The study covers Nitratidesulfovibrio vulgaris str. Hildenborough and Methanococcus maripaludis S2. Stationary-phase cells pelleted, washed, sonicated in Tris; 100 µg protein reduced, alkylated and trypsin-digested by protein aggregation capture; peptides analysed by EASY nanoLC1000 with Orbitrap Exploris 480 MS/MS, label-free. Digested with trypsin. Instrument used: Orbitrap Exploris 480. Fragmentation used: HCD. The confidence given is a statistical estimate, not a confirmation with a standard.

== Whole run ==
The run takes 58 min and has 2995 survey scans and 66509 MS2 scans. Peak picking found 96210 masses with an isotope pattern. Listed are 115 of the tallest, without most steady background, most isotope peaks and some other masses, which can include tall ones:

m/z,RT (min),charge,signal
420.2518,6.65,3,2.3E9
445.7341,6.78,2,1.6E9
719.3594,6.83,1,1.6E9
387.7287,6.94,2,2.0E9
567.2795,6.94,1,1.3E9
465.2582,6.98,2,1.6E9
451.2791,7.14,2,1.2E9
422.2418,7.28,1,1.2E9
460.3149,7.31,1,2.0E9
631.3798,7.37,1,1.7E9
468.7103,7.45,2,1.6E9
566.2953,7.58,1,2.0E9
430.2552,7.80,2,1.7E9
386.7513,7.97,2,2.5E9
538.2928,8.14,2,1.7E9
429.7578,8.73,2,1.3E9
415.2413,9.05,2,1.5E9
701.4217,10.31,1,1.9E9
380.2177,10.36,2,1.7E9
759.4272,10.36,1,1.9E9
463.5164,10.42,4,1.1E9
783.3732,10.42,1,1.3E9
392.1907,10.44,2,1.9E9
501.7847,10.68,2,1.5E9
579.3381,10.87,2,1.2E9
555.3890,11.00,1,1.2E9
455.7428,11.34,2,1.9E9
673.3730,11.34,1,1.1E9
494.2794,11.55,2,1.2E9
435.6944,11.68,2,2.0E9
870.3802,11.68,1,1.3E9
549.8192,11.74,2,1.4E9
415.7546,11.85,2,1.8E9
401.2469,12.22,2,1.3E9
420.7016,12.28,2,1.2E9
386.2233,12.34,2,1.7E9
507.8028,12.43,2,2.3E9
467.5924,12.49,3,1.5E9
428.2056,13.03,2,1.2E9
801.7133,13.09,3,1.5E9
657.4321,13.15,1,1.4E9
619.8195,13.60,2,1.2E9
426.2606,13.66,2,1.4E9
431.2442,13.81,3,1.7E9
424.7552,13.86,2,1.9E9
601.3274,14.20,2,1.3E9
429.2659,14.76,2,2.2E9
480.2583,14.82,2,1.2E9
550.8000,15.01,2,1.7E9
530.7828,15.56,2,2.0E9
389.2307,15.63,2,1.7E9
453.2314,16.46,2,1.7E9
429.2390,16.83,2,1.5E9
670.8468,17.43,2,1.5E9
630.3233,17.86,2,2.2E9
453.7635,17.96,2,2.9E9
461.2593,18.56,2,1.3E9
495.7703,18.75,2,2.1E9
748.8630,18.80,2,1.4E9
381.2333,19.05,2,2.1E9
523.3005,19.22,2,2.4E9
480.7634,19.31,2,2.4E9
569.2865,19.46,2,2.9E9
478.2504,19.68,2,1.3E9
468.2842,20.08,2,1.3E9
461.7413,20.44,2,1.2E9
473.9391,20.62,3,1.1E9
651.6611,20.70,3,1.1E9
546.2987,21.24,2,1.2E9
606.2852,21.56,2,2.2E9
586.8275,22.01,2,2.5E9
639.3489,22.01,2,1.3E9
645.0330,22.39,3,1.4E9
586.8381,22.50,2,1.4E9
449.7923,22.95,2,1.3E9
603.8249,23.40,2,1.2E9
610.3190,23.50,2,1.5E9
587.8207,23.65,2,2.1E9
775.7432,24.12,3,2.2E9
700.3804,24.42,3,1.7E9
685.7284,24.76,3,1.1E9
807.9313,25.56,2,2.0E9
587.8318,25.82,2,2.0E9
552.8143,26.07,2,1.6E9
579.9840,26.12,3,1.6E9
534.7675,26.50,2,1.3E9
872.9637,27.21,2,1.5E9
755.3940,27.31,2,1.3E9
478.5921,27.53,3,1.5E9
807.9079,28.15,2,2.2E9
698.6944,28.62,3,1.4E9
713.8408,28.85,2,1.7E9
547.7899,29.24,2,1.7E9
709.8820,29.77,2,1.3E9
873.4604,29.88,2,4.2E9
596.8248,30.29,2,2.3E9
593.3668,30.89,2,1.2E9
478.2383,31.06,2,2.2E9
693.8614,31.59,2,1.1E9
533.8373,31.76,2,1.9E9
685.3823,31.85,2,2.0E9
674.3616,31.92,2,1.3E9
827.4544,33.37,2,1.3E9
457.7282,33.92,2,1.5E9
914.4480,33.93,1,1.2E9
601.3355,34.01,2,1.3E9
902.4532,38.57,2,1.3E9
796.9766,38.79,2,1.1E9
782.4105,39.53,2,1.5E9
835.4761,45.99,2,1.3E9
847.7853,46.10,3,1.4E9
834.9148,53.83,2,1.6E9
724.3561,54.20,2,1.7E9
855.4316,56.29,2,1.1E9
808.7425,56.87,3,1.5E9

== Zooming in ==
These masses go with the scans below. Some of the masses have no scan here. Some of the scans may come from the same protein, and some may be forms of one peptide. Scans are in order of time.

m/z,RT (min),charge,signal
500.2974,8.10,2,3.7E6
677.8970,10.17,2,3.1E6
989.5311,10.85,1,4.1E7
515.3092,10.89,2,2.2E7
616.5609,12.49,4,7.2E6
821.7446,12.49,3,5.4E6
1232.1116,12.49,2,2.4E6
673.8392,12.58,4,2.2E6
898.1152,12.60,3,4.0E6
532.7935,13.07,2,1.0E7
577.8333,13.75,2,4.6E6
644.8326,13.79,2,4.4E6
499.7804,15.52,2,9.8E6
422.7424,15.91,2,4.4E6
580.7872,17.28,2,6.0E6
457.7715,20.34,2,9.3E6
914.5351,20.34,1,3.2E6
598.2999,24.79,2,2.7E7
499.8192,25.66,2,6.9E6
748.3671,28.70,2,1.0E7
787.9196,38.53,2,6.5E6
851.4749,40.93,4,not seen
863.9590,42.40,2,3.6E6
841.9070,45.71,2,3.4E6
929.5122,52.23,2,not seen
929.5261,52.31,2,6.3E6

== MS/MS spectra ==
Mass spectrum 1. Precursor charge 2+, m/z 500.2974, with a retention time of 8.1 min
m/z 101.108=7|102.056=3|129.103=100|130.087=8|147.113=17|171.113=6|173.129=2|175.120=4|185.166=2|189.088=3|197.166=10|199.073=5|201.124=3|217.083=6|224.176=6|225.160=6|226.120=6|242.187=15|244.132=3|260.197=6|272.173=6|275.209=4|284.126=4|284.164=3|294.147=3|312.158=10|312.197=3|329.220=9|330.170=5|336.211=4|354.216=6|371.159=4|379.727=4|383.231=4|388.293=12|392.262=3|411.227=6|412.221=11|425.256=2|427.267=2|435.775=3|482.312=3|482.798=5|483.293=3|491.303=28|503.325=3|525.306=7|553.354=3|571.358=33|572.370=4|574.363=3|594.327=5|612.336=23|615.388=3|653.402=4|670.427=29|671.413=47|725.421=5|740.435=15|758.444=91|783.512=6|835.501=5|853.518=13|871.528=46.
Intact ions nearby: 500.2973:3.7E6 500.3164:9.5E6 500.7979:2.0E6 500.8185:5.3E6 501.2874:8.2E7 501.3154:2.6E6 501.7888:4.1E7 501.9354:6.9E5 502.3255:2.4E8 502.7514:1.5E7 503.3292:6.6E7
Possible peptides:
- ESIVAPQKK (99%)
Protein: Cytochrome c oxidase subunit 2 (DVU_1812, Q72B26, Nitratidesulfovibrio vulgaris)
Labelled peaks: y1-18 129.10, y5 571.36, y6 670.43, y1 147.11, y8-17 853.52, b3-18 312.16, y1-17 130.09, K immonium 101.11, b2 217.08, y7 783.51, int PQK 354.22, b4-18 411.23, b3 330.17, b2-18 199.07, y6-17 653.40, y2 275.21, y8^2 435.78, y7^2 392.26, a1 102.06, y4-17 483.29, y4-18 482.31, a2 189.09, y8-17^2 427.27, int APQK 425.26
Looks chimeric with: KLSPADKLK (2+), giving b2 242.19, y2 260.20, b3 329.22, y3 388.29, b6 612.34, y6 671.41, b7 740.44, y7 758.44, y8 871.53

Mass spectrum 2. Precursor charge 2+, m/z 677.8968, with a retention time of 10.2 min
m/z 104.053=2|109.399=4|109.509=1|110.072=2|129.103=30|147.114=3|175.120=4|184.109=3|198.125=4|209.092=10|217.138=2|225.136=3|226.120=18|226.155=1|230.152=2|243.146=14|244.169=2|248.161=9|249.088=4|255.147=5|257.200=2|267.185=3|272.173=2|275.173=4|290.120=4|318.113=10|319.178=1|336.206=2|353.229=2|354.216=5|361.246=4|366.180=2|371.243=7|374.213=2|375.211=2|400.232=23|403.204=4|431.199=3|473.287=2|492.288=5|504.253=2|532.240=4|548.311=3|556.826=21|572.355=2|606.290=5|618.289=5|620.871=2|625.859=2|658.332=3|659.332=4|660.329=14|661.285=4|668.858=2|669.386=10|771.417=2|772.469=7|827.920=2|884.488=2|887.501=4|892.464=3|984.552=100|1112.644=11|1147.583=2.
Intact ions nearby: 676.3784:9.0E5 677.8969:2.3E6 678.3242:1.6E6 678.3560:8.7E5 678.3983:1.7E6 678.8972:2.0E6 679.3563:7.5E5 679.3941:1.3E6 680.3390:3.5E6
Possible peptides:
- NKKPDSIVVAAGR (99%)
Protein: Phosphoribosylaminoimidazole carboxylase related protein (MMP0809, Q6LZ20, Methanococcus maripaludis)
Labelled peaks: y10 984.55, y11^2 556.83, b2-17 226.12, b2 243.15, y11 1112.64, prec-17^2 669.39, b3 371.24, y8 772.47, b3-17 354.22, y1 175.12, y9 887.50, b2-18 225.14, y11-17^2 548.31, y6 572.36, int KK 257.20, y4 374.21, y12^2 620.87, b3-18 353.23, y5 473.29, int KP 226.16

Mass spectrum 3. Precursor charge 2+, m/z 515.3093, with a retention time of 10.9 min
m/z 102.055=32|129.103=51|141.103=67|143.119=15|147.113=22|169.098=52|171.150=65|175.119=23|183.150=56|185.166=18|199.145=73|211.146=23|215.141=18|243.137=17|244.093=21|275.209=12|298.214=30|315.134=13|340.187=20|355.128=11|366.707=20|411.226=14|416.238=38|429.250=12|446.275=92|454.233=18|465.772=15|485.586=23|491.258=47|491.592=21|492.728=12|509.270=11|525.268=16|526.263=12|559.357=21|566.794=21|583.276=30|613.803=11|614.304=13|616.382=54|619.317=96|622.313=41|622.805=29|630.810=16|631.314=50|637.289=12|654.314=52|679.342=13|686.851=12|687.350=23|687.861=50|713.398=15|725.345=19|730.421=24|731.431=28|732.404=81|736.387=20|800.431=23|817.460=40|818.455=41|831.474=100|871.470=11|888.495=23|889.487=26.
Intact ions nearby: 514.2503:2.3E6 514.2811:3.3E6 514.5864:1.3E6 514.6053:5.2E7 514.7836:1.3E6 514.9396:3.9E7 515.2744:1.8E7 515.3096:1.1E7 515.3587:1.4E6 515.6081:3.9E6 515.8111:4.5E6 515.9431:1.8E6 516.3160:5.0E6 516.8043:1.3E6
Possible peptides:
- VVVLGDGSKR (99%)
Protein: Cytochrome c oxidase subunit 2 (DVU_1812, Q72B26, Nitratidesulfovibrio vulgaris)
Labelled peaks: y8 831.47, y6 619.32, y7 732.40, b2 199.15, a2 171.15, y8^2 416.24, b3 298.21, y1 175.12, y7^2 366.71, y9^2 465.77
Looks chimeric with: APIENEASNGLGNKK (3+), giving y1 147.11, b2 169.10, y2 275.21, b4 411.23, y4 446.28, b5 525.27, y5 559.36, y6 616.38, b6 654.31, b7 725.35, y7 730.42, y8 817.46, y9 888.50

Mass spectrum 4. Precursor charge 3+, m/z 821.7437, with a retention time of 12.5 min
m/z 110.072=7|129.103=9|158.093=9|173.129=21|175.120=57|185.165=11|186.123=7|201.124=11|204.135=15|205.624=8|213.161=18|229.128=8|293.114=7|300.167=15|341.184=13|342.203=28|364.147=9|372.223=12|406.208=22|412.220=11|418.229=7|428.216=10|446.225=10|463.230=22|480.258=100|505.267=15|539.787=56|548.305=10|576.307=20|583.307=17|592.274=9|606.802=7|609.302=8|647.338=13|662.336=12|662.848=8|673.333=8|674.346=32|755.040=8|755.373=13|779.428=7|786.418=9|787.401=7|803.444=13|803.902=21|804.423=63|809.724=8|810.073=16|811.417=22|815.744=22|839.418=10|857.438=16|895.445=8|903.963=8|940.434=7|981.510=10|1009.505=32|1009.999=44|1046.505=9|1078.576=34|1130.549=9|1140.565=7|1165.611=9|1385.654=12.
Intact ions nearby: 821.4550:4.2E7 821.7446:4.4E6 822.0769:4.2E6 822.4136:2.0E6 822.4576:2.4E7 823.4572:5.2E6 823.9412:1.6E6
Possible peptides:
- SLSGTPDKAPADASSPGLHGGTSPAGK (99%)
Protein: Cytochrome c oxidase subunit 2 (DVU_1812, Q72B26, Nitratidesulfovibrio vulgaris)
Labelled peaks: y12^2 539.79, y22^2 isotope 1010.00, y12 1078.58, y22^2 1009.51, y8 674.35, y9 811.42, y9^2 406.21, prec-18^3 815.74, y18^2 803.90, a2 173.13, y13^2 583.31, b9 857.44, y7-18^2 300.17, y2 204.14, y17^2 755.37, int PDK 341.18, y4 372.22, b15 1385.65, y15^2 662.34, b2 201.12, int PDKA 412.22, b5 446.23, b5-18 428.22, y19^2 839.42, y11 981.51, b25^2 1130.55, y13 1165.61, b23^2 1046.51, y1-18 129.10, y25^3 755.04, b19^2 895.45, y2-18 186.12, b12 1140.57, a5 418.23, H immonium 110.07

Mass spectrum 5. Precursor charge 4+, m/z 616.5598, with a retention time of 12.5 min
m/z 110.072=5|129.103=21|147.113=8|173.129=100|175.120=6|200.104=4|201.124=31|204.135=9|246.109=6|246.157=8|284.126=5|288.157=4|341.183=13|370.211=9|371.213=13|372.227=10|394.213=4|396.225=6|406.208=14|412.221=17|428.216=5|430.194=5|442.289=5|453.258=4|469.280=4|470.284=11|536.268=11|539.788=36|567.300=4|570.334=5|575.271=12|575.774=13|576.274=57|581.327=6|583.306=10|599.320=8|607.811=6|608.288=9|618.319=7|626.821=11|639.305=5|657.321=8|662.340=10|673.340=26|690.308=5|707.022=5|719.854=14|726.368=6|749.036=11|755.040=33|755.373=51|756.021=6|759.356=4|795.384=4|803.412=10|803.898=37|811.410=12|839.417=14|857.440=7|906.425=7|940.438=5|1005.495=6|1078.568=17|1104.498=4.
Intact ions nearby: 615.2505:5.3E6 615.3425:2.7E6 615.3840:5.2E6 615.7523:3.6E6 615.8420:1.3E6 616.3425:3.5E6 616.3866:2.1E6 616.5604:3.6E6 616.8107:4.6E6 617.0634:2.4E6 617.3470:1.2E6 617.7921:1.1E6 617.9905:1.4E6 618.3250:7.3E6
Same neutral mass as scan 4, at another charge and at about the same time. The peaks in common include scan 4's y12, y12^2, y13^2, y15^2, y17^2, y18^2, y19^2 and y25^3.
Possible peptides:
- SLSGTPDKAPADASSPGLHGGTSPAGK (99%)
Protein: Cytochrome c oxidase subunit 2 (DVU_1812, Q72B26, Nitratidesulfovibrio vulgaris)
Labelled peaks: a2 173.13, y17^2 755.37, y18^2 803.90, y12^2 539.79, y25^3 755.04, b2 201.12, y22^3 673.34, y1-18 129.10, y12 1078.57, int PDKA 412.22, y19^2 839.42, y9^2 406.21, y16^2 719.85, int PDK 341.18, y9 811.41, y14^2 626.82, y18^3 536.27, y15^2 662.34, y4 372.23, y13^2 583.31, y2 204.14, y1 147.11, y7-18 599.32, y8-17 657.32, b9 857.44, int SGT 246.11, y23^3 707.02, H immonium 110.07, b5-18 428.22, int PAD 284.13, b3 288.16, y18-17^2 795.38

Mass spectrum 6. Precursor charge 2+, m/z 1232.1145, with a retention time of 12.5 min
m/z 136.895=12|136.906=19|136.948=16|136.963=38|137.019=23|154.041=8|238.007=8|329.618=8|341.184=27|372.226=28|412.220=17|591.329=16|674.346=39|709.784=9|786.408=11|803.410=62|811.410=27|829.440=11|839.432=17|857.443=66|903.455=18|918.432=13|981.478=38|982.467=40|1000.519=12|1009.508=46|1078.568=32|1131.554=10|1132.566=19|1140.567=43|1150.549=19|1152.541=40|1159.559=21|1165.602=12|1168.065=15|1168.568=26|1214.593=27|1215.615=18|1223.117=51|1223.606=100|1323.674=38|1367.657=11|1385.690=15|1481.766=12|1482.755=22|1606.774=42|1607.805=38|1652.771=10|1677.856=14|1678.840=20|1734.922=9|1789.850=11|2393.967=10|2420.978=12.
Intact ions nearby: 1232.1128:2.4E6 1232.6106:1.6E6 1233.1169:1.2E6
Same neutral mass as scan 5, at another charge and at about the same time. Recurring here: scan 5's b9, y4, y9 and y12.
Possible peptides:
- SLSGTPDKAPADASSPGLHGGTSPAGK (90%)
Protein: Cytochrome c oxidase subunit 2 (DVU_1812, Q72B26, Nitratidesulfovibrio vulgaris)
Labelled peaks: prec-17^2 1223.61, b9 857.44, prec-18^2 1223.12, y22^2 1009.51, b12 1140.57, y18 1606.77, y8 674.35, y15 1323.67, y12 1078.57, y4 372.23, int PDK 341.18, y9 811.41, b26-17^2 1150.55, y20^2 903.46, int PDKA 412.22, b9-18 839.43, y13 1165.60, b15-18 1367.66, b8 786.41, a9 829.44

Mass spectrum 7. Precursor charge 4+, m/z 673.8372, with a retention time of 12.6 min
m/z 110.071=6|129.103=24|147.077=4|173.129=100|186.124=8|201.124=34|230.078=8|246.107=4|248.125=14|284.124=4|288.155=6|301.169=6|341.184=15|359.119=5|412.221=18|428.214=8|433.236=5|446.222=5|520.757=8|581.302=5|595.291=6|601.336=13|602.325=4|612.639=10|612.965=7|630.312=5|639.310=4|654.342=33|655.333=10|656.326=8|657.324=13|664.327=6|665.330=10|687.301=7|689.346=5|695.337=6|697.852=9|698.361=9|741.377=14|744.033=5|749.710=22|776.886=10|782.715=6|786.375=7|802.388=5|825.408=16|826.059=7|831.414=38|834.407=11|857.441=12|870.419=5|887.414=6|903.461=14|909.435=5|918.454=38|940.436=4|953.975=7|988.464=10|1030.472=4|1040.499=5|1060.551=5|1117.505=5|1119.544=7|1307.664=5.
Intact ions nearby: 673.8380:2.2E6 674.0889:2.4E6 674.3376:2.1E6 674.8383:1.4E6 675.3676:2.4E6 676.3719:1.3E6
Against scan 6, this peptide measures about 229.11 Da heavier. Recurring here: that scan's b9. Shifted by that mass: scan 6's y4 to 601.34 (y6 here), y8 to 903.46 (y10 here), y9 to 1040.50 (y11 here), y12 to 1307.66 (y14 here).
Possible peptides:
- SLSGTPDKAPADASSPGLHGGTSPAGKTQ (99%)
Protein: Cytochrome c oxidase subunit 2 (DVU_1812, Q72B26, Nitratidesulfovibrio vulgaris)
Labelled peaks: a2 173.13, y27^3 831.41, y20^2 918.45, b2 201.12, y14^2 654.34, y24^3 749.71, int PDKA 412.22, y18-18^2 825.41, int PDK 341.18, y2 248.13, y16^2 741.38, y10 903.46, y6 601.34, b9 857.44, y18^2 834.41, y17^2 776.89, y20^3 612.64, y15^2 697.85, b5-18 428.21, int GK 186.12, y11^2 520.76, y21^2 953.98, H immonium 110.07, b3 288.16, y6^2 301.17, y15-17^2 689.35, b5 446.22, y26^3 802.39, y20-18^2 909.44, y4 433.24, y11 1040.50, y14 1307.66, int PAD 284.12, int SGT 246.11, y1 147.08

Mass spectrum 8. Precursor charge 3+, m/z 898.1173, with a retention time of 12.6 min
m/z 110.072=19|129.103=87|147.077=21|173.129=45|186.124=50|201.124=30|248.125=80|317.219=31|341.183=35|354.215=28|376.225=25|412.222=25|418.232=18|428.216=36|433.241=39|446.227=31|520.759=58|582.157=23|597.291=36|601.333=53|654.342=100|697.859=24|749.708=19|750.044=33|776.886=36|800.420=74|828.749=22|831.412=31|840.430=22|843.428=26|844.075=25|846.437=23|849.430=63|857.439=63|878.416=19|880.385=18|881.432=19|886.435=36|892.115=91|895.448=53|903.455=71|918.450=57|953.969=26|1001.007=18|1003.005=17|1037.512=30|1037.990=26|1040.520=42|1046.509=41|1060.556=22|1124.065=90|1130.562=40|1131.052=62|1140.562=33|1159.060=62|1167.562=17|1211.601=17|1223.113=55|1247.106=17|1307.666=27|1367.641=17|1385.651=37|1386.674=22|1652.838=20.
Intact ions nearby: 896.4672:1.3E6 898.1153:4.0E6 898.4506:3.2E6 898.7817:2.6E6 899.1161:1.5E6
The same neutral mass as scan 7, at another charge and at about the same time. The peaks in common include scan 7's y11^2, y14, y14^2, y15^2, y17^2, y20^2, y21^2 and y27^3.
Possible peptides:
- SLSGTPDKAPADASSPGLHGGTSPAGKTQ (99%)
Protein: Cytochrome c oxidase subunit 2 (DVU_1812, Q72B26, Nitratidesulfovibrio vulgaris)
Labelled peaks: y14^2 654.34, prec-18^3 892.12, y24^2 1124.07, y2 248.13, y10 903.46, b9 857.44, b26^2 1159.06, y11^2 520.76, y20^2 918.45, b27^2 1223.11, y6 601.33, b19^2 895.45, int GK 186.12, a2 173.13, y11 1040.52, b23^2 1046.51, b25^2 1130.56, y4 433.24, b15 1385.65, b5-18 428.22, y10-17 886.44, b13-18^2 597.29, y17^2 776.89, int PDK 341.18, b12 1140.56, b5 446.23, y27^3 831.41, b2 201.12, b23-18^2 1037.51, int PAGK 354.22, y14 1307.67, y21^2 953.97, b23-17^2 1037.99, y3 376.23, int PDKA 412.22, y15^2 697.86, y9 846.44, y1 147.08, b18 1652.84, H immonium 110.07, a5 418.23, b13 1211.60, b15-18 1367.64

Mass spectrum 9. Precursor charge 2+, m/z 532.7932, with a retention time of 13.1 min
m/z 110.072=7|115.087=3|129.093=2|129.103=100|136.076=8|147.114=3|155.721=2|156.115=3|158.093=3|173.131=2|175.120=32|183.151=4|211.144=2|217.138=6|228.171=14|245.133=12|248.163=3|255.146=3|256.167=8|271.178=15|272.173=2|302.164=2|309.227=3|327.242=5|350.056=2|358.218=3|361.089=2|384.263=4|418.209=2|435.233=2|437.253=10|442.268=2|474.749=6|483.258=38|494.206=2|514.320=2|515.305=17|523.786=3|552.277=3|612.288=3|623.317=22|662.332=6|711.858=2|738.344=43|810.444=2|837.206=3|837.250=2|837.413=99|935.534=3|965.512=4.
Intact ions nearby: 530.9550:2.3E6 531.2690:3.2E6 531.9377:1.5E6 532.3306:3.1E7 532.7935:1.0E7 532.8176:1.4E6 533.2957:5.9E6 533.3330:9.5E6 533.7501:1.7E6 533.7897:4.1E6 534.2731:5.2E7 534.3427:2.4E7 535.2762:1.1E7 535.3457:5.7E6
Possible peptides:
- VKVDADYVR (99%)
Protein: Cytochrome c oxidase subunit 2 (DVU_1812, Q72B26, Nitratidesulfovibrio vulgaris)
Labelled peaks: y7 837.41, y6 738.34, y8^2 483.26, y1 175.12, y5 623.32, b2 228.17, y3 437.25, Y immonium 136.08, y8-17^2 474.75, b3 327.24, y8 965.51, b3-18 309.23, prec-18^2 523.79, y1-17 158.09, y4 552.28, b4 442.27, b2-17 211.14

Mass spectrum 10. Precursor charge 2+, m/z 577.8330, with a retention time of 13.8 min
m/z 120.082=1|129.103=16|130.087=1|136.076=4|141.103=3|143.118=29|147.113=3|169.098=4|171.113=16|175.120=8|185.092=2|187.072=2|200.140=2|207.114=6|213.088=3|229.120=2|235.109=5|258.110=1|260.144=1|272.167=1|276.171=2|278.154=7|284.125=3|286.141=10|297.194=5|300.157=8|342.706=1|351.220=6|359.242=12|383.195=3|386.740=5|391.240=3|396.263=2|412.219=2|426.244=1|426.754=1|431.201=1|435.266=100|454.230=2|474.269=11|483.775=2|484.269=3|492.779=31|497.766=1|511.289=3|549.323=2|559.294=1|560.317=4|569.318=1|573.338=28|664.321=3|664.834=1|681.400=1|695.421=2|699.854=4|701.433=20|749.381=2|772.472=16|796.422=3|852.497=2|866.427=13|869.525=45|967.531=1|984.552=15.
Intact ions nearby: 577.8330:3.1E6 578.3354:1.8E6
Possible peptides: no confident match

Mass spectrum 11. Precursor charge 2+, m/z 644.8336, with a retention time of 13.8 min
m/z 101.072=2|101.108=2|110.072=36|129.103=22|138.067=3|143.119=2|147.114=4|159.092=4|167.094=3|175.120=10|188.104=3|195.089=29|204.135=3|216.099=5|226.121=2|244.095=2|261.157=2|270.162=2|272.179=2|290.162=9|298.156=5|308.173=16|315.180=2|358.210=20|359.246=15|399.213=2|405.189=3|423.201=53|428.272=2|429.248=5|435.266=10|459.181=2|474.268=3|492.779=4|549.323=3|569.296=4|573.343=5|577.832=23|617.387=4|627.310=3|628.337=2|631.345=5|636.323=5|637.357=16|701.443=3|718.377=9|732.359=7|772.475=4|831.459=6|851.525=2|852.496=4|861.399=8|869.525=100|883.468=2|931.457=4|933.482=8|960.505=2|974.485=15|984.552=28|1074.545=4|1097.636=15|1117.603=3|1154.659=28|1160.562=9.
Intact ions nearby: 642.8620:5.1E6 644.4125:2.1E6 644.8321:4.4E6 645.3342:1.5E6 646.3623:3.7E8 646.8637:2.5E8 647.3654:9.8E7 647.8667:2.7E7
Possible peptides:
- KWLESSEAPGGK (99%)
Protein: Cytochrome c oxidase subunit 2 (DVU_1812, Q72B26, Nitratidesulfovibrio vulgaris)
Labelled peaks: y1-18 129.10, y4 358.21, y10 974.49, y11 1160.56, y9 861.40, y8 732.36, b2-17 298.16, y5 429.25, prec-17^2 636.32, W immonium 159.09, b8 931.46, y1 147.11, y2 204.14, b2 315.18, b3 428.27, y3 261.16, a1 101.11

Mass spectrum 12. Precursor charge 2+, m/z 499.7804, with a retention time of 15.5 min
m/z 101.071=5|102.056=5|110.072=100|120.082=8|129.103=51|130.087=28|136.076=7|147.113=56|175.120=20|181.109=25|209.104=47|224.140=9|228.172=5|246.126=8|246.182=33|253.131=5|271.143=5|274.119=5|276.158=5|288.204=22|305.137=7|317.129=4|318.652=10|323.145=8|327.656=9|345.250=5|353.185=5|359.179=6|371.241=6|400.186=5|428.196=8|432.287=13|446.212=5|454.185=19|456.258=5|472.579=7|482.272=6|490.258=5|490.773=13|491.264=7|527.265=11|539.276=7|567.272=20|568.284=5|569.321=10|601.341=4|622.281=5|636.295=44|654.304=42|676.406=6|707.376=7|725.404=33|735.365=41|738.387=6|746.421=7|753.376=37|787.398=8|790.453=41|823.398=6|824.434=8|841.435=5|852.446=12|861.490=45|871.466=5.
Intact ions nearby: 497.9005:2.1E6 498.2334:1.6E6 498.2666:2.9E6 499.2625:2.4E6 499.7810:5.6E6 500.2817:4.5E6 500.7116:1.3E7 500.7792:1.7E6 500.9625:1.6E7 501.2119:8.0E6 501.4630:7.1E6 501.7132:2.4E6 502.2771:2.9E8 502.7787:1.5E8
Possible peptides:
- HANMLSVVK (99%)
Protein: Cytochrome c oxidase subunit 2 (DVU_1812, Q72B26, Nitratidesulfovibrio vulgaris)
Labelled peaks: H immonium 110.07, y1 147.11, y1-18 129.10, b2 209.10, y8 861.49, b6-18 636.30, b6 654.30, y7 790.45, b7-18 735.37, b7 753.38, y2 246.18, y1-17 130.09, a2 181.11, b5 567.27, b4 454.19, prec-18^2 490.77, y4 432.29, b8 852.45, b6-18^2 318.65, b6^2 327.66, b3 323.15, a5 539.28, prec-17^2 491.26, b3-18 305.14, int NML 359.18, y6 676.41, y3 345.25, y2-18 228.17, int ANM 317.13

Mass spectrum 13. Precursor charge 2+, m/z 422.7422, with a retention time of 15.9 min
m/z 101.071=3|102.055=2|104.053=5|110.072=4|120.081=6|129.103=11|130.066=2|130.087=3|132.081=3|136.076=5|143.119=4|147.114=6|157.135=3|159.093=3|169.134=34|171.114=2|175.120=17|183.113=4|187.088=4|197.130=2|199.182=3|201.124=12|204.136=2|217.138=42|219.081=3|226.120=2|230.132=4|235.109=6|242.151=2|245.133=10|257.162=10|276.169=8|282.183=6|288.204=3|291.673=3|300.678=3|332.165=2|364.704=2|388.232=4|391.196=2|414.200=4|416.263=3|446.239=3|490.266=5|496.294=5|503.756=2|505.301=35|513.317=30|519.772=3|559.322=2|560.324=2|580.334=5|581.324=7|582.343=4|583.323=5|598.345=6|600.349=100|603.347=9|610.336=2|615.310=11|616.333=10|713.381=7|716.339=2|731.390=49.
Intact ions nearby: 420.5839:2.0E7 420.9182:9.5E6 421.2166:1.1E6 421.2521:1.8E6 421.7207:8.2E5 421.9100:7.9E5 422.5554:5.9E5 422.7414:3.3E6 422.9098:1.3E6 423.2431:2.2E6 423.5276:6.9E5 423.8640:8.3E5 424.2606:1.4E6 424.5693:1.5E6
Possible peptides:
- IMSPQIR (99%)
Protein: Formylmethanofuran dehydrogenase subunit B (H0S71_07555, A0A8T3W962, Methanococcus maripaludis)
Labelled peaks: y5 600.35, y6 731.39, a2 217.14, y4 513.32, y1 175.12, b2 245.13, y4^2 257.16, y6-18 713.38, y4-17 496.29, M immonium 104.05, y5-17 583.32, y5-18 582.34, y3 416.26, int MS 219.08, Q immonium 101.07, y5^2 300.68, y5-18^2 291.67, y2 288.20, int QI 242.15, int PQ 226.12, b3 332.17

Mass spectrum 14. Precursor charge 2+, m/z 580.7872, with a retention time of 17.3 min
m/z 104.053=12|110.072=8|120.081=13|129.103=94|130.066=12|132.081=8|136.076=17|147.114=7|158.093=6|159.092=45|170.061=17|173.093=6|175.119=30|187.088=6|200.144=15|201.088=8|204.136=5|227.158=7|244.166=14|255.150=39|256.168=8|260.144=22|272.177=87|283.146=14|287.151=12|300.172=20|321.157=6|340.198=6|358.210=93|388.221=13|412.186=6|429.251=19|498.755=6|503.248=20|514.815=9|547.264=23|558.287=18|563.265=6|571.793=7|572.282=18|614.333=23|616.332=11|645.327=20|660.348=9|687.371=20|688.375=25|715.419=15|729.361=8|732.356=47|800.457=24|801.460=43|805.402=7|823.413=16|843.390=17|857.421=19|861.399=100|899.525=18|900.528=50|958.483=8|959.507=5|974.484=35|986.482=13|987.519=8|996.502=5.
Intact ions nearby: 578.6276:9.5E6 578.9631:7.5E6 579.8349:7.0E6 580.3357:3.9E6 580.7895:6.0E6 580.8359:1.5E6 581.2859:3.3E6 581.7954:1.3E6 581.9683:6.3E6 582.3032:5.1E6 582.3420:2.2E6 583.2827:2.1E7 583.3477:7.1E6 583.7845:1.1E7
Compared with scan 11, this peptide measures about 128.09 Da lighter. The peaks in common include that scan's y1, y2, y4, y5, y8, y9 and y10. Shifted by that mass: that scan's b3 to 300.17 (b2 here).
Possible peptides:
- WLESSEAPGGK (99%)
Protein: Cytochrome c oxidase subunit 2 (DVU_1812, Q72B26, Nitratidesulfovibrio vulgaris)
Labelled peaks: y9 861.40, y1-18 129.10, y4 358.21, a2 272.18, y8 732.36, W immonium 159.09, y10 974.48, b2 300.17, y7 645.33, y5 429.25, y6 558.29, y9-18 843.39, y1 147.11, y4-18 340.20, y2 204.14

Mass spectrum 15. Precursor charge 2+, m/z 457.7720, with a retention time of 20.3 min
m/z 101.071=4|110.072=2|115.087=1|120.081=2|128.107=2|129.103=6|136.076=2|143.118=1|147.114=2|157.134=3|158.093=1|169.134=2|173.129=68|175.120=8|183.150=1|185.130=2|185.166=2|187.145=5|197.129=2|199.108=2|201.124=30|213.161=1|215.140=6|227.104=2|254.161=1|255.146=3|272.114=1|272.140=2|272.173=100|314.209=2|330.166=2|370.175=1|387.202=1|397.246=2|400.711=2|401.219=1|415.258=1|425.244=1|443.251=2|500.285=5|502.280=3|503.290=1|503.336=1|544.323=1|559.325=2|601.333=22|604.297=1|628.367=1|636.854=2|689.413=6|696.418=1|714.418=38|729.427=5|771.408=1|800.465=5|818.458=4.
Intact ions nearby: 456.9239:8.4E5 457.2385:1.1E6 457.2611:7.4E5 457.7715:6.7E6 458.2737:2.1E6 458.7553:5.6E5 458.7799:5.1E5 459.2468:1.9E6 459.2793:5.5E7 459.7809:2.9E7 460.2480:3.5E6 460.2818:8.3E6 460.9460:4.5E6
Possible peptides:
- TVITIDPR (99%)
Protein: Formylmethanofuran dehydrogenase subunit B (H0S71_07555, A0A8T3W962, Methanococcus maripaludis)
Labelled peaks: y2 272.17, a2 173.13, y6 714.42, b2 201.12, y5 601.33, y1 175.12, int IT 215.14, y4 500.29, int IT-28 187.15, y2-17 255.15, b3 314.21, int VI-28 185.17, int ITID 443.25, int IT-18 197.13, b4-18 397.25, int TID 330.17, b4 415.26, y3-17 370.18, y3 387.20, y2-18 254.16, int VI 213.16, y1-17 158.09

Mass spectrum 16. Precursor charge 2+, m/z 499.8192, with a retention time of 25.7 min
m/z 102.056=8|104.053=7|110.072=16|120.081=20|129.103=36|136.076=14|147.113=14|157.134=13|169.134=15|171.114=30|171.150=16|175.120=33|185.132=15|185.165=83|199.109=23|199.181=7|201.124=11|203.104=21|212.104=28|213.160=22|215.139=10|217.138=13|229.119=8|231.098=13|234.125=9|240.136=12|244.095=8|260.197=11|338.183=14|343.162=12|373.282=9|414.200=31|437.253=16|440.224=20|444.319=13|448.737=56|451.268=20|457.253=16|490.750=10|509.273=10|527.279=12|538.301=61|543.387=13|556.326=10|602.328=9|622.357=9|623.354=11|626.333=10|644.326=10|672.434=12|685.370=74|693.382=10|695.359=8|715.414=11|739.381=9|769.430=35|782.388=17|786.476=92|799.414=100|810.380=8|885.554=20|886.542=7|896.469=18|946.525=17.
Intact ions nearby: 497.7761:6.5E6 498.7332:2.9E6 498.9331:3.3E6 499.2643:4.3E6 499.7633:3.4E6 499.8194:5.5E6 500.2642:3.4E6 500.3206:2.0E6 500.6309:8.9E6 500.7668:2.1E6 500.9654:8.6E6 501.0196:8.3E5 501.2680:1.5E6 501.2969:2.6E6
Possible peptides:
- LVNEVAILK (99%)
Protein: Phosphoribosylaminoimidazole carboxylase related protein (MMP0809, Q6LZ20, Methanococcus maripaludis)
Labelled peaks: y7 786.48, a2 185.17, y1-18 129.10, int NEVA 414.20, b2 213.16, y8 885.55, y1 147.11, y4 444.32, y5 543.39, int VNE 343.16, y6 672.43, y2 260.20, y3 373.28, E immonium 102.06
Looks chimeric with: TPNFSLYR (2+), giving y1 175.12, b2 199.11, y2 338.18, y3 451.27, y4 538.30, y5 685.37, y6 799.41, y7 896.47

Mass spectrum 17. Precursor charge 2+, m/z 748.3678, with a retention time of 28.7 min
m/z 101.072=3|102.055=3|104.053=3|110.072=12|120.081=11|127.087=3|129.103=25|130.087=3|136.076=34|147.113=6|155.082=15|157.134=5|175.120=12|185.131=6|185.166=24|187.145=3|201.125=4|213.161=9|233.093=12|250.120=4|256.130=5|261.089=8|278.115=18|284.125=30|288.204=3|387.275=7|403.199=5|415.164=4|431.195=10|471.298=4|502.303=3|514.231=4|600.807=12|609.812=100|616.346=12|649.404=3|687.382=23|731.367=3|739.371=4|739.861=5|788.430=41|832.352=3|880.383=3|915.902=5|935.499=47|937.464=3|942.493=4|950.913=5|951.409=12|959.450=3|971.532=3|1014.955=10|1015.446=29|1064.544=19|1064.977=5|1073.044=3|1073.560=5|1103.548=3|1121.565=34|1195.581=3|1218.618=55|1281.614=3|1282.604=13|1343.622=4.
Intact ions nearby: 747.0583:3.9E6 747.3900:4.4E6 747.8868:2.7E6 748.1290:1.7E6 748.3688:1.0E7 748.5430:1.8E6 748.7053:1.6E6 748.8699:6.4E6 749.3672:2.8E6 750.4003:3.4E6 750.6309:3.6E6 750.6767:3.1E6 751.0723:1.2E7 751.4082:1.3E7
Possible peptides:
- YNPGEFTANDVLR (99%)
Protein: Formylmethanofuran dehydrogenase subunit B (H0S71_07555, A0A8T3W962, Methanococcus maripaludis)
Labelled peaks: y11^2 609.81, y11 1218.62, y8 935.50, y7 788.43, Y immonium 136.08, y10 1121.57, int PGE 284.13, int VL-28 185.17, y6 687.38, y9 1064.54, b2 278.12, int PG 155.08, y1 175.12, y11-18^2 600.81, y5 616.35, F immonium 120.08, int PGEF 431.20, int VL 213.16, b2-17 261.09, y3 387.28, b4-17 415.16, a2 250.12, y4 502.30, E immonium 102.06, b8 880.38, int PG-28 127.09, y2 288.20, y10-18 1103.55

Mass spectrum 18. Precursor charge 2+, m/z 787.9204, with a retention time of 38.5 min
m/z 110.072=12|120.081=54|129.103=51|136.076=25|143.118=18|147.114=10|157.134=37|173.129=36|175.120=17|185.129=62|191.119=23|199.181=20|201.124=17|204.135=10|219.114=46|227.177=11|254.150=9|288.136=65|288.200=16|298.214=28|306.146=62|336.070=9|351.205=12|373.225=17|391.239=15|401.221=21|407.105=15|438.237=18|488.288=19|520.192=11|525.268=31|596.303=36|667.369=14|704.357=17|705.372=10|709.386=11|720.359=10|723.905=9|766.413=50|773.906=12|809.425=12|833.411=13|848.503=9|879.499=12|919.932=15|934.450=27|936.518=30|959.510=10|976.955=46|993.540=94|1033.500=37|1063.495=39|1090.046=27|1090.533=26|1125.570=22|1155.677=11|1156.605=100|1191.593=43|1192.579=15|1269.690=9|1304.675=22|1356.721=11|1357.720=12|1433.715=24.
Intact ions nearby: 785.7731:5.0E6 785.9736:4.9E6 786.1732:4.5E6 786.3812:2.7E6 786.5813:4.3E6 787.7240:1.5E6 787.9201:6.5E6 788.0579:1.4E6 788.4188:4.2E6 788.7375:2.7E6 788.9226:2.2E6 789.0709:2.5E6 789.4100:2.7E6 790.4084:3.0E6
Possible peptides:
- FASIYGGLGLASSFGK (99%)
Protein: Formylmethanofuran dehydrogenase subunit B (H0S71_07555, A0A8T3W962, Methanococcus maripaludis)
Labelled peaks: y12 1156.61, y11 993.54, b3-18 288.14, b3 306.15, int LA 185.13, F immonium 120.08, y1-18 129.10, y8 766.41, b2 219.11, int LA-28 157.13, int SI-28 173.13, y6 596.30, y5 525.27, y10 936.52, Y immonium 136.08, a2 191.12, b4-18 401.22, y4 438.24, int SI 201.12, y9 879.50, b8 809.43, y3 351.21, y14 isotope 1357.72, y7 709.39, y14 1356.72, y2 204.14, y1 147.11, y15-18^2 705.37, y13 1269.69

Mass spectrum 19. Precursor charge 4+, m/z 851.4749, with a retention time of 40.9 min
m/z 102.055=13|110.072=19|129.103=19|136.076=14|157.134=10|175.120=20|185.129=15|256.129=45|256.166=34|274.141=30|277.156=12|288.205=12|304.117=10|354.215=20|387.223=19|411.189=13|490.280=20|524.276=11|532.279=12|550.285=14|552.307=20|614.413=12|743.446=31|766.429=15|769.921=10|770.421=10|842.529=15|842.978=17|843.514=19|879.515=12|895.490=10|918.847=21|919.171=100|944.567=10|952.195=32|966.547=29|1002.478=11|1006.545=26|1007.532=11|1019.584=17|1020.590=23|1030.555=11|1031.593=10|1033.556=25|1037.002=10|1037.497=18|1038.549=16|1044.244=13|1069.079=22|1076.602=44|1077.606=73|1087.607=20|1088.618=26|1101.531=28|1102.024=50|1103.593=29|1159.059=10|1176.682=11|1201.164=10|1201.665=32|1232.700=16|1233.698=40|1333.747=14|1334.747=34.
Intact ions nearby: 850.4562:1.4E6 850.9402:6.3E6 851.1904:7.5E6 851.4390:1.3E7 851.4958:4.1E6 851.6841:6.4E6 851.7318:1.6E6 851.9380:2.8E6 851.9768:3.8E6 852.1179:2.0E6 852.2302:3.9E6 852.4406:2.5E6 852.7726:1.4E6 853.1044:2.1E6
Possible peptides:
- SSVLYVPAGKPVKLDMTSVDVIHSLYIPAFR (90%)
Protein: Cytochrome c oxidase subunit 2 (DVU_1812, Q72B26, Nitratidesulfovibrio vulgaris)
Labelled peaks: b3-18 256.13, b3 274.14, y8 966.55, y9 1103.59, y25^3 918.85, y4 490.28, y1 175.12, int PAGK 354.22, y9^2 552.31, b4 387.22, H immonium 110.07, y6 766.43, b5 550.29, Y immonium 136.08, y7 879.52, b5-18 532.28, y21^2 1201.16
Looks chimeric with: ALALTGVGPYAISEIVK (2+), giving b2 185.13, b3 256.17, y9 1019.58, y10 1076.60, y12 1232.70, y13 1333.75

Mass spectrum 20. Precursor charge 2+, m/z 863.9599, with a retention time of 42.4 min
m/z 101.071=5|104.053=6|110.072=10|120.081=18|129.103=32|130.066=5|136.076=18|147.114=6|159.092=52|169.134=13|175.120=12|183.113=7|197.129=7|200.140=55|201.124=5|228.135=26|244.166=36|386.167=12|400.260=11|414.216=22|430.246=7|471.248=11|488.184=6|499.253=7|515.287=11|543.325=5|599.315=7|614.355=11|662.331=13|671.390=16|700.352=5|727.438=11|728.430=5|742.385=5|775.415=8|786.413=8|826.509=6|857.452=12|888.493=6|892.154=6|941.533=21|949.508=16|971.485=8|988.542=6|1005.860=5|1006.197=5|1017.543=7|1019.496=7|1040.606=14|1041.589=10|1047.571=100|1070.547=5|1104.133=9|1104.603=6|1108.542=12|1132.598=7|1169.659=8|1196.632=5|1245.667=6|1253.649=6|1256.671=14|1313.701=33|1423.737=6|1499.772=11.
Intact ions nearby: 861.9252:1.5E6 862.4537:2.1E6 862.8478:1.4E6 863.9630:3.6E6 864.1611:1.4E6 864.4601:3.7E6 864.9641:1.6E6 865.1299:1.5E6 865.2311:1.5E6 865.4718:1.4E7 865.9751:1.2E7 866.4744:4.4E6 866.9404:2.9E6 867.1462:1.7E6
Possible peptides:
- NLWGSEVDVLVDGVPK (99%)
Protein: Cytochrome c oxidase subunit 2 (DVU_1812, Q72B26, Nitratidesulfovibrio vulgaris)
Labelled peaks: a2 200.14, W immonium 159.09, y2 244.17, y13 1313.70, y1-18 129.10, b2 228.14, b3 414.22, y9 941.53, y12 1256.67, y10 1040.61, int VP-28 169.13, y7 727.44, y4 400.26, y14 1499.77, y6 614.36, y5 515.29, y11 1169.66, int VP 197.13, y8 826.51, y1 147.11

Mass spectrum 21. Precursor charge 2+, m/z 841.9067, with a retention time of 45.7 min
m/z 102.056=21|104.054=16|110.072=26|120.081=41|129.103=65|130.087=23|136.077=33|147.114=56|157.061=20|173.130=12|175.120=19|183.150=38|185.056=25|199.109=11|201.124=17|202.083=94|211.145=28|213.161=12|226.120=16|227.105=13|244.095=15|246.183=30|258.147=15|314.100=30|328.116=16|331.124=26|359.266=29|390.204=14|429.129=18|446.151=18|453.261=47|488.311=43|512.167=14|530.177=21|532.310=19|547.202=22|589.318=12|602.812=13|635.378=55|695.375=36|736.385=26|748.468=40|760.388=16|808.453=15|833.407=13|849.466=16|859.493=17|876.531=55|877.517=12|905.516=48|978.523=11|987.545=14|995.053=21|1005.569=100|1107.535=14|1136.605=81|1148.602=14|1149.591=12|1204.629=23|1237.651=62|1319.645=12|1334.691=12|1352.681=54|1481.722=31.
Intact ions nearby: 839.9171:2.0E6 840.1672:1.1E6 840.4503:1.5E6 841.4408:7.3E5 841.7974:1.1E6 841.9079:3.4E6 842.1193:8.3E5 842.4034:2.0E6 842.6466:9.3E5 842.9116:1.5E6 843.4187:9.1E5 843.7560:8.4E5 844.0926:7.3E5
Possible peptides:
- SNEDTMEQLFELVK (99%)
Protein: Formylmethanofuran dehydrogenase subunit B (H0S71_07555, A0A8T3W962, Methanococcus maripaludis)
Labelled peaks: y8 1005.57, b2 202.08, y9 1136.61, y1-18 129.10, y10 1237.65, y1 147.11, y5 635.38, y7 876.53, y11 1352.68, y4 488.31, F immonium 120.08, y6 748.47, y12 1481.72, y2 246.18, b3-17 314.10, y3 359.27, b3 331.12, b2-17 185.06, y1-17 130.09, b5 547.20, b5-17 530.18, E immonium 102.06, b4-17 429.13, b4 446.15, y7-17 859.49, M immonium 104.05, int NE 244.10, int LFE 390.20, y8-18 987.55, int LV 213.16

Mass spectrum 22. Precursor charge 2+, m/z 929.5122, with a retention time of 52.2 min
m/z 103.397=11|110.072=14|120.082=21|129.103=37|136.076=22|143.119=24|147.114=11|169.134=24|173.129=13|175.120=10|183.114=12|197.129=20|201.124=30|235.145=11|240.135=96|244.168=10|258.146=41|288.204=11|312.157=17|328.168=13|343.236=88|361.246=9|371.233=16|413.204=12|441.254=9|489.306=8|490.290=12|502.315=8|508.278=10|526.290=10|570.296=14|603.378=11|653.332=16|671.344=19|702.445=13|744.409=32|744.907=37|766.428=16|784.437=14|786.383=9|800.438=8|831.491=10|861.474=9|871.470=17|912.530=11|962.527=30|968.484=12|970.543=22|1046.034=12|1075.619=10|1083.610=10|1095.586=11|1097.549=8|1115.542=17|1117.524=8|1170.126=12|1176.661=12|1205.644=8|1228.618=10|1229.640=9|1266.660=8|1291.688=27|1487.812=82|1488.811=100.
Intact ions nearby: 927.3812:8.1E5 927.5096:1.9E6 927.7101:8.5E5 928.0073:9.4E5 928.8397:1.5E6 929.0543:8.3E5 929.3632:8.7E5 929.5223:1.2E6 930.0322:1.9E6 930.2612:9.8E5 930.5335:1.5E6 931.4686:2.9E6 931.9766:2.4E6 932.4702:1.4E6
Possible peptides:
- VTGIPVDTIMETVELIK (90%)
Protein: Formylmethanofuran dehydrogenase subunit B (H0S71_07555, A0A8T3W962, Methanococcus maripaludis)
Labelled peaks: y13 isotope 1488.81, b3-18 240.14, a4 343.24, y13 1487.81, b3 258.15, y1-18 129.10, y13^2 isotope 744.91, y13^2 744.41, b2 201.12, y8 962.53, y11 1291.69, int PVD 312.16, y16-17^2 871.47, b4 371.23, y6 702.45, a2 173.13, b2-18 183.11, y10 1176.66, int PVDT 413.20, y1 147.11, y9 1075.62, y7 831.49, int PVDTI 526.29
Looks chimeric with: KAMLQDIAVLTGGQVVSEDMGIKLENISVADLGTAK (4+), giving y5 489.31, b7 800.44, y9 861.47, b9 970.54

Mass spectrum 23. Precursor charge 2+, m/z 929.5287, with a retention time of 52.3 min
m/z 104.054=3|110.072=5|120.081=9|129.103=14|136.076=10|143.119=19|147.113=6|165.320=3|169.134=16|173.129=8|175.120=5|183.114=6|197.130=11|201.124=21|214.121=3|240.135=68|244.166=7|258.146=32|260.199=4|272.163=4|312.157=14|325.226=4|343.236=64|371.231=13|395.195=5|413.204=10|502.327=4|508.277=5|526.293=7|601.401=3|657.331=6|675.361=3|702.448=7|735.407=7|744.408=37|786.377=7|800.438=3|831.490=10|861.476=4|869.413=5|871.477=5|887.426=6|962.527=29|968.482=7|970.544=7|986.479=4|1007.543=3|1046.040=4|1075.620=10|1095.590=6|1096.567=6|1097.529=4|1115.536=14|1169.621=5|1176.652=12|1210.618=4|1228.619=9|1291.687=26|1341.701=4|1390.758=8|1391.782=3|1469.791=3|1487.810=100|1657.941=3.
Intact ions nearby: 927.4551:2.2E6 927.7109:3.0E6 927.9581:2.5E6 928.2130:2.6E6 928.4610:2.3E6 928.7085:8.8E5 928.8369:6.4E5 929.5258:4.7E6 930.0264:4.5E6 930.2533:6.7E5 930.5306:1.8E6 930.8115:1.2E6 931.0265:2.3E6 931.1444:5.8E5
The same precursor as scan 22 and at about the same time. Recurring here: that scan's y6, y7, y8, y9, y10, y11, y13 and y13^2.
Possible peptides:
- VTGIPVDTIMETVELIK (90%)
Protein: Formylmethanofuran dehydrogenase subunit B (H0S71_07555, A0A8T3W962, Methanococcus maripaludis)
Labelled peaks: y13 1487.81, b3-18 240.14, a4 343.24, y13^2 744.41, b3 258.15, y8 962.53, y11 1291.69, b2 201.12, int PV-28 169.13, int PVD 312.16, y1-18 129.10, b4 371.23, y10 1176.65, int PV 197.13, int PVDT 413.20, y9 1075.62, y7 831.49, a2 173.13, y12 1390.76, y6 702.45, int PVDTI 526.29, y13-18^2 735.41, b2-18 183.11, int PVDTIM 657.33, y1 147.11, y16-17^2 871.48, int TGI 272.16, y4 502.33, y2 260.20, y13-18 1469.79, y5 601.40, M immonium 104.05

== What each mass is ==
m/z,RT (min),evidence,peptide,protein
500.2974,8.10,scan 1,ESIVAPQKK,Cytochrome c oxidase subunit 2 (Q72B26)
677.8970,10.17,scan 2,NKKPDSIVVAAGR,Phosphoribosylaminoimidazole carboxylase related protein (Q6LZ20)
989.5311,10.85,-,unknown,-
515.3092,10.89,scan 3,VVVLGDGSKR,Cytochrome c oxidase subunit 2 (Q72B26)
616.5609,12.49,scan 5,SLSGTPDKAPADASSPGLHGGTSPAGK,Cytochrome c oxidase subunit 2 (Q72B26)
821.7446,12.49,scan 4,SLSGTPDKAPADASSPGLHGGTSPAGK,Cytochrome c oxidase subunit 2 (Q72B26)
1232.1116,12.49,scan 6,SLSGTPDKAPADASSPGLHGGTSPAGK,Cytochrome c oxidase subunit 2 (Q72B26)
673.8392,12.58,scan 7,SLSGTPDKAPADASSPGLHGGTSPAGKTQ,Cytochrome c oxidase subunit 2 (Q72B26)
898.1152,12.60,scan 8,SLSGTPDKAPADASSPGLHGGTSPAGKTQ,Cytochrome c oxidase subunit 2 (Q72B26)
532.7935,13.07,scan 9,VKVDADYVR,Cytochrome c oxidase subunit 2 (Q72B26)
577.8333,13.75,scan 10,unknown,-
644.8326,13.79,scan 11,KWLESSEAPGGK,Cytochrome c oxidase subunit 2 (Q72B26)
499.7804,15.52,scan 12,HANMLSVVK,Cytochrome c oxidase subunit 2 (Q72B26)
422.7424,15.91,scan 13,IMSPQIR,Formylmethanofuran dehydrogenase subunit B (A0A8T3W962)
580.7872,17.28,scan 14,WLESSEAPGGK,Cytochrome c oxidase subunit 2 (Q72B26)
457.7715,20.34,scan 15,TVITIDPR,Formylmethanofuran dehydrogenase subunit B (A0A8T3W962)
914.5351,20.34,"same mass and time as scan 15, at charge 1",TVITIDPR,Formylmethanofuran dehydrogenase subunit B (A0A8T3W962)
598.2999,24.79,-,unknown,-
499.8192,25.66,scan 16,LVNEVAILK,Phosphoribosylaminoimidazole carboxylase related protein (Q6LZ20)
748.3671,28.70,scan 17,YNPGEFTANDVLR,Formylmethanofuran dehydrogenase subunit B (A0A8T3W962)
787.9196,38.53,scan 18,FASIYGGLGLASSFGK,Formylmethanofuran dehydrogenase subunit B (A0A8T3W962)
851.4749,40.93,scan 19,SSVLYVPAGKPVKLDMTSVDVIHSLYIPAFR,Cytochrome c oxidase subunit 2 (Q72B26)
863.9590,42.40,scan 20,NLWGSEVDVLVDGVPK,Cytochrome c oxidase subunit 2 (Q72B26)
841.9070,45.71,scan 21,SNEDTMEQLFELVK,Formylmethanofuran dehydrogenase subunit B (A0A8T3W962)
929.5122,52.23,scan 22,VTGIPVDTIMETVELIK,Formylmethanofuran dehydrogenase subunit B (A0A8T3W962)
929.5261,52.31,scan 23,VTGIPVDTIMETVELIK,Formylmethanofuran dehydrogenase subunit B (A0A8T3W962)

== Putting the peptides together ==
- Scans 1, 3, 4, 5, 6, 7, 8, 9, 11, 12, 14, 19 and 20: 10 peptides of Cytochrome c oxidase subunit 2 (DVU_1812, Q72B26, Nitratidesulfovibrio vulgaris). These scans cover residues 113-143, 178-186, 195-206, 241-250, 335-350, 352-369 and 398-426 of its 426 residues.
- Scans 2 and 16: 2 peptides of Phosphoribosylaminoimidazole carboxylase related protein (MMP0809, Q6LZ20, Methanococcus maripaludis). These scans cover residues 163-184 of its 261 residues.
- Scans 13, 15, 17, 18, 21, 22 and 23: 6 peptides of Formylmethanofuran dehydrogenase subunit B (H0S71_07555, A0A8T3W962, Methanococcus maripaludis). These scans cover residues 54-60, 184-191, 233-249, 253-268, 325-337 and 422-435 of its 443 residues.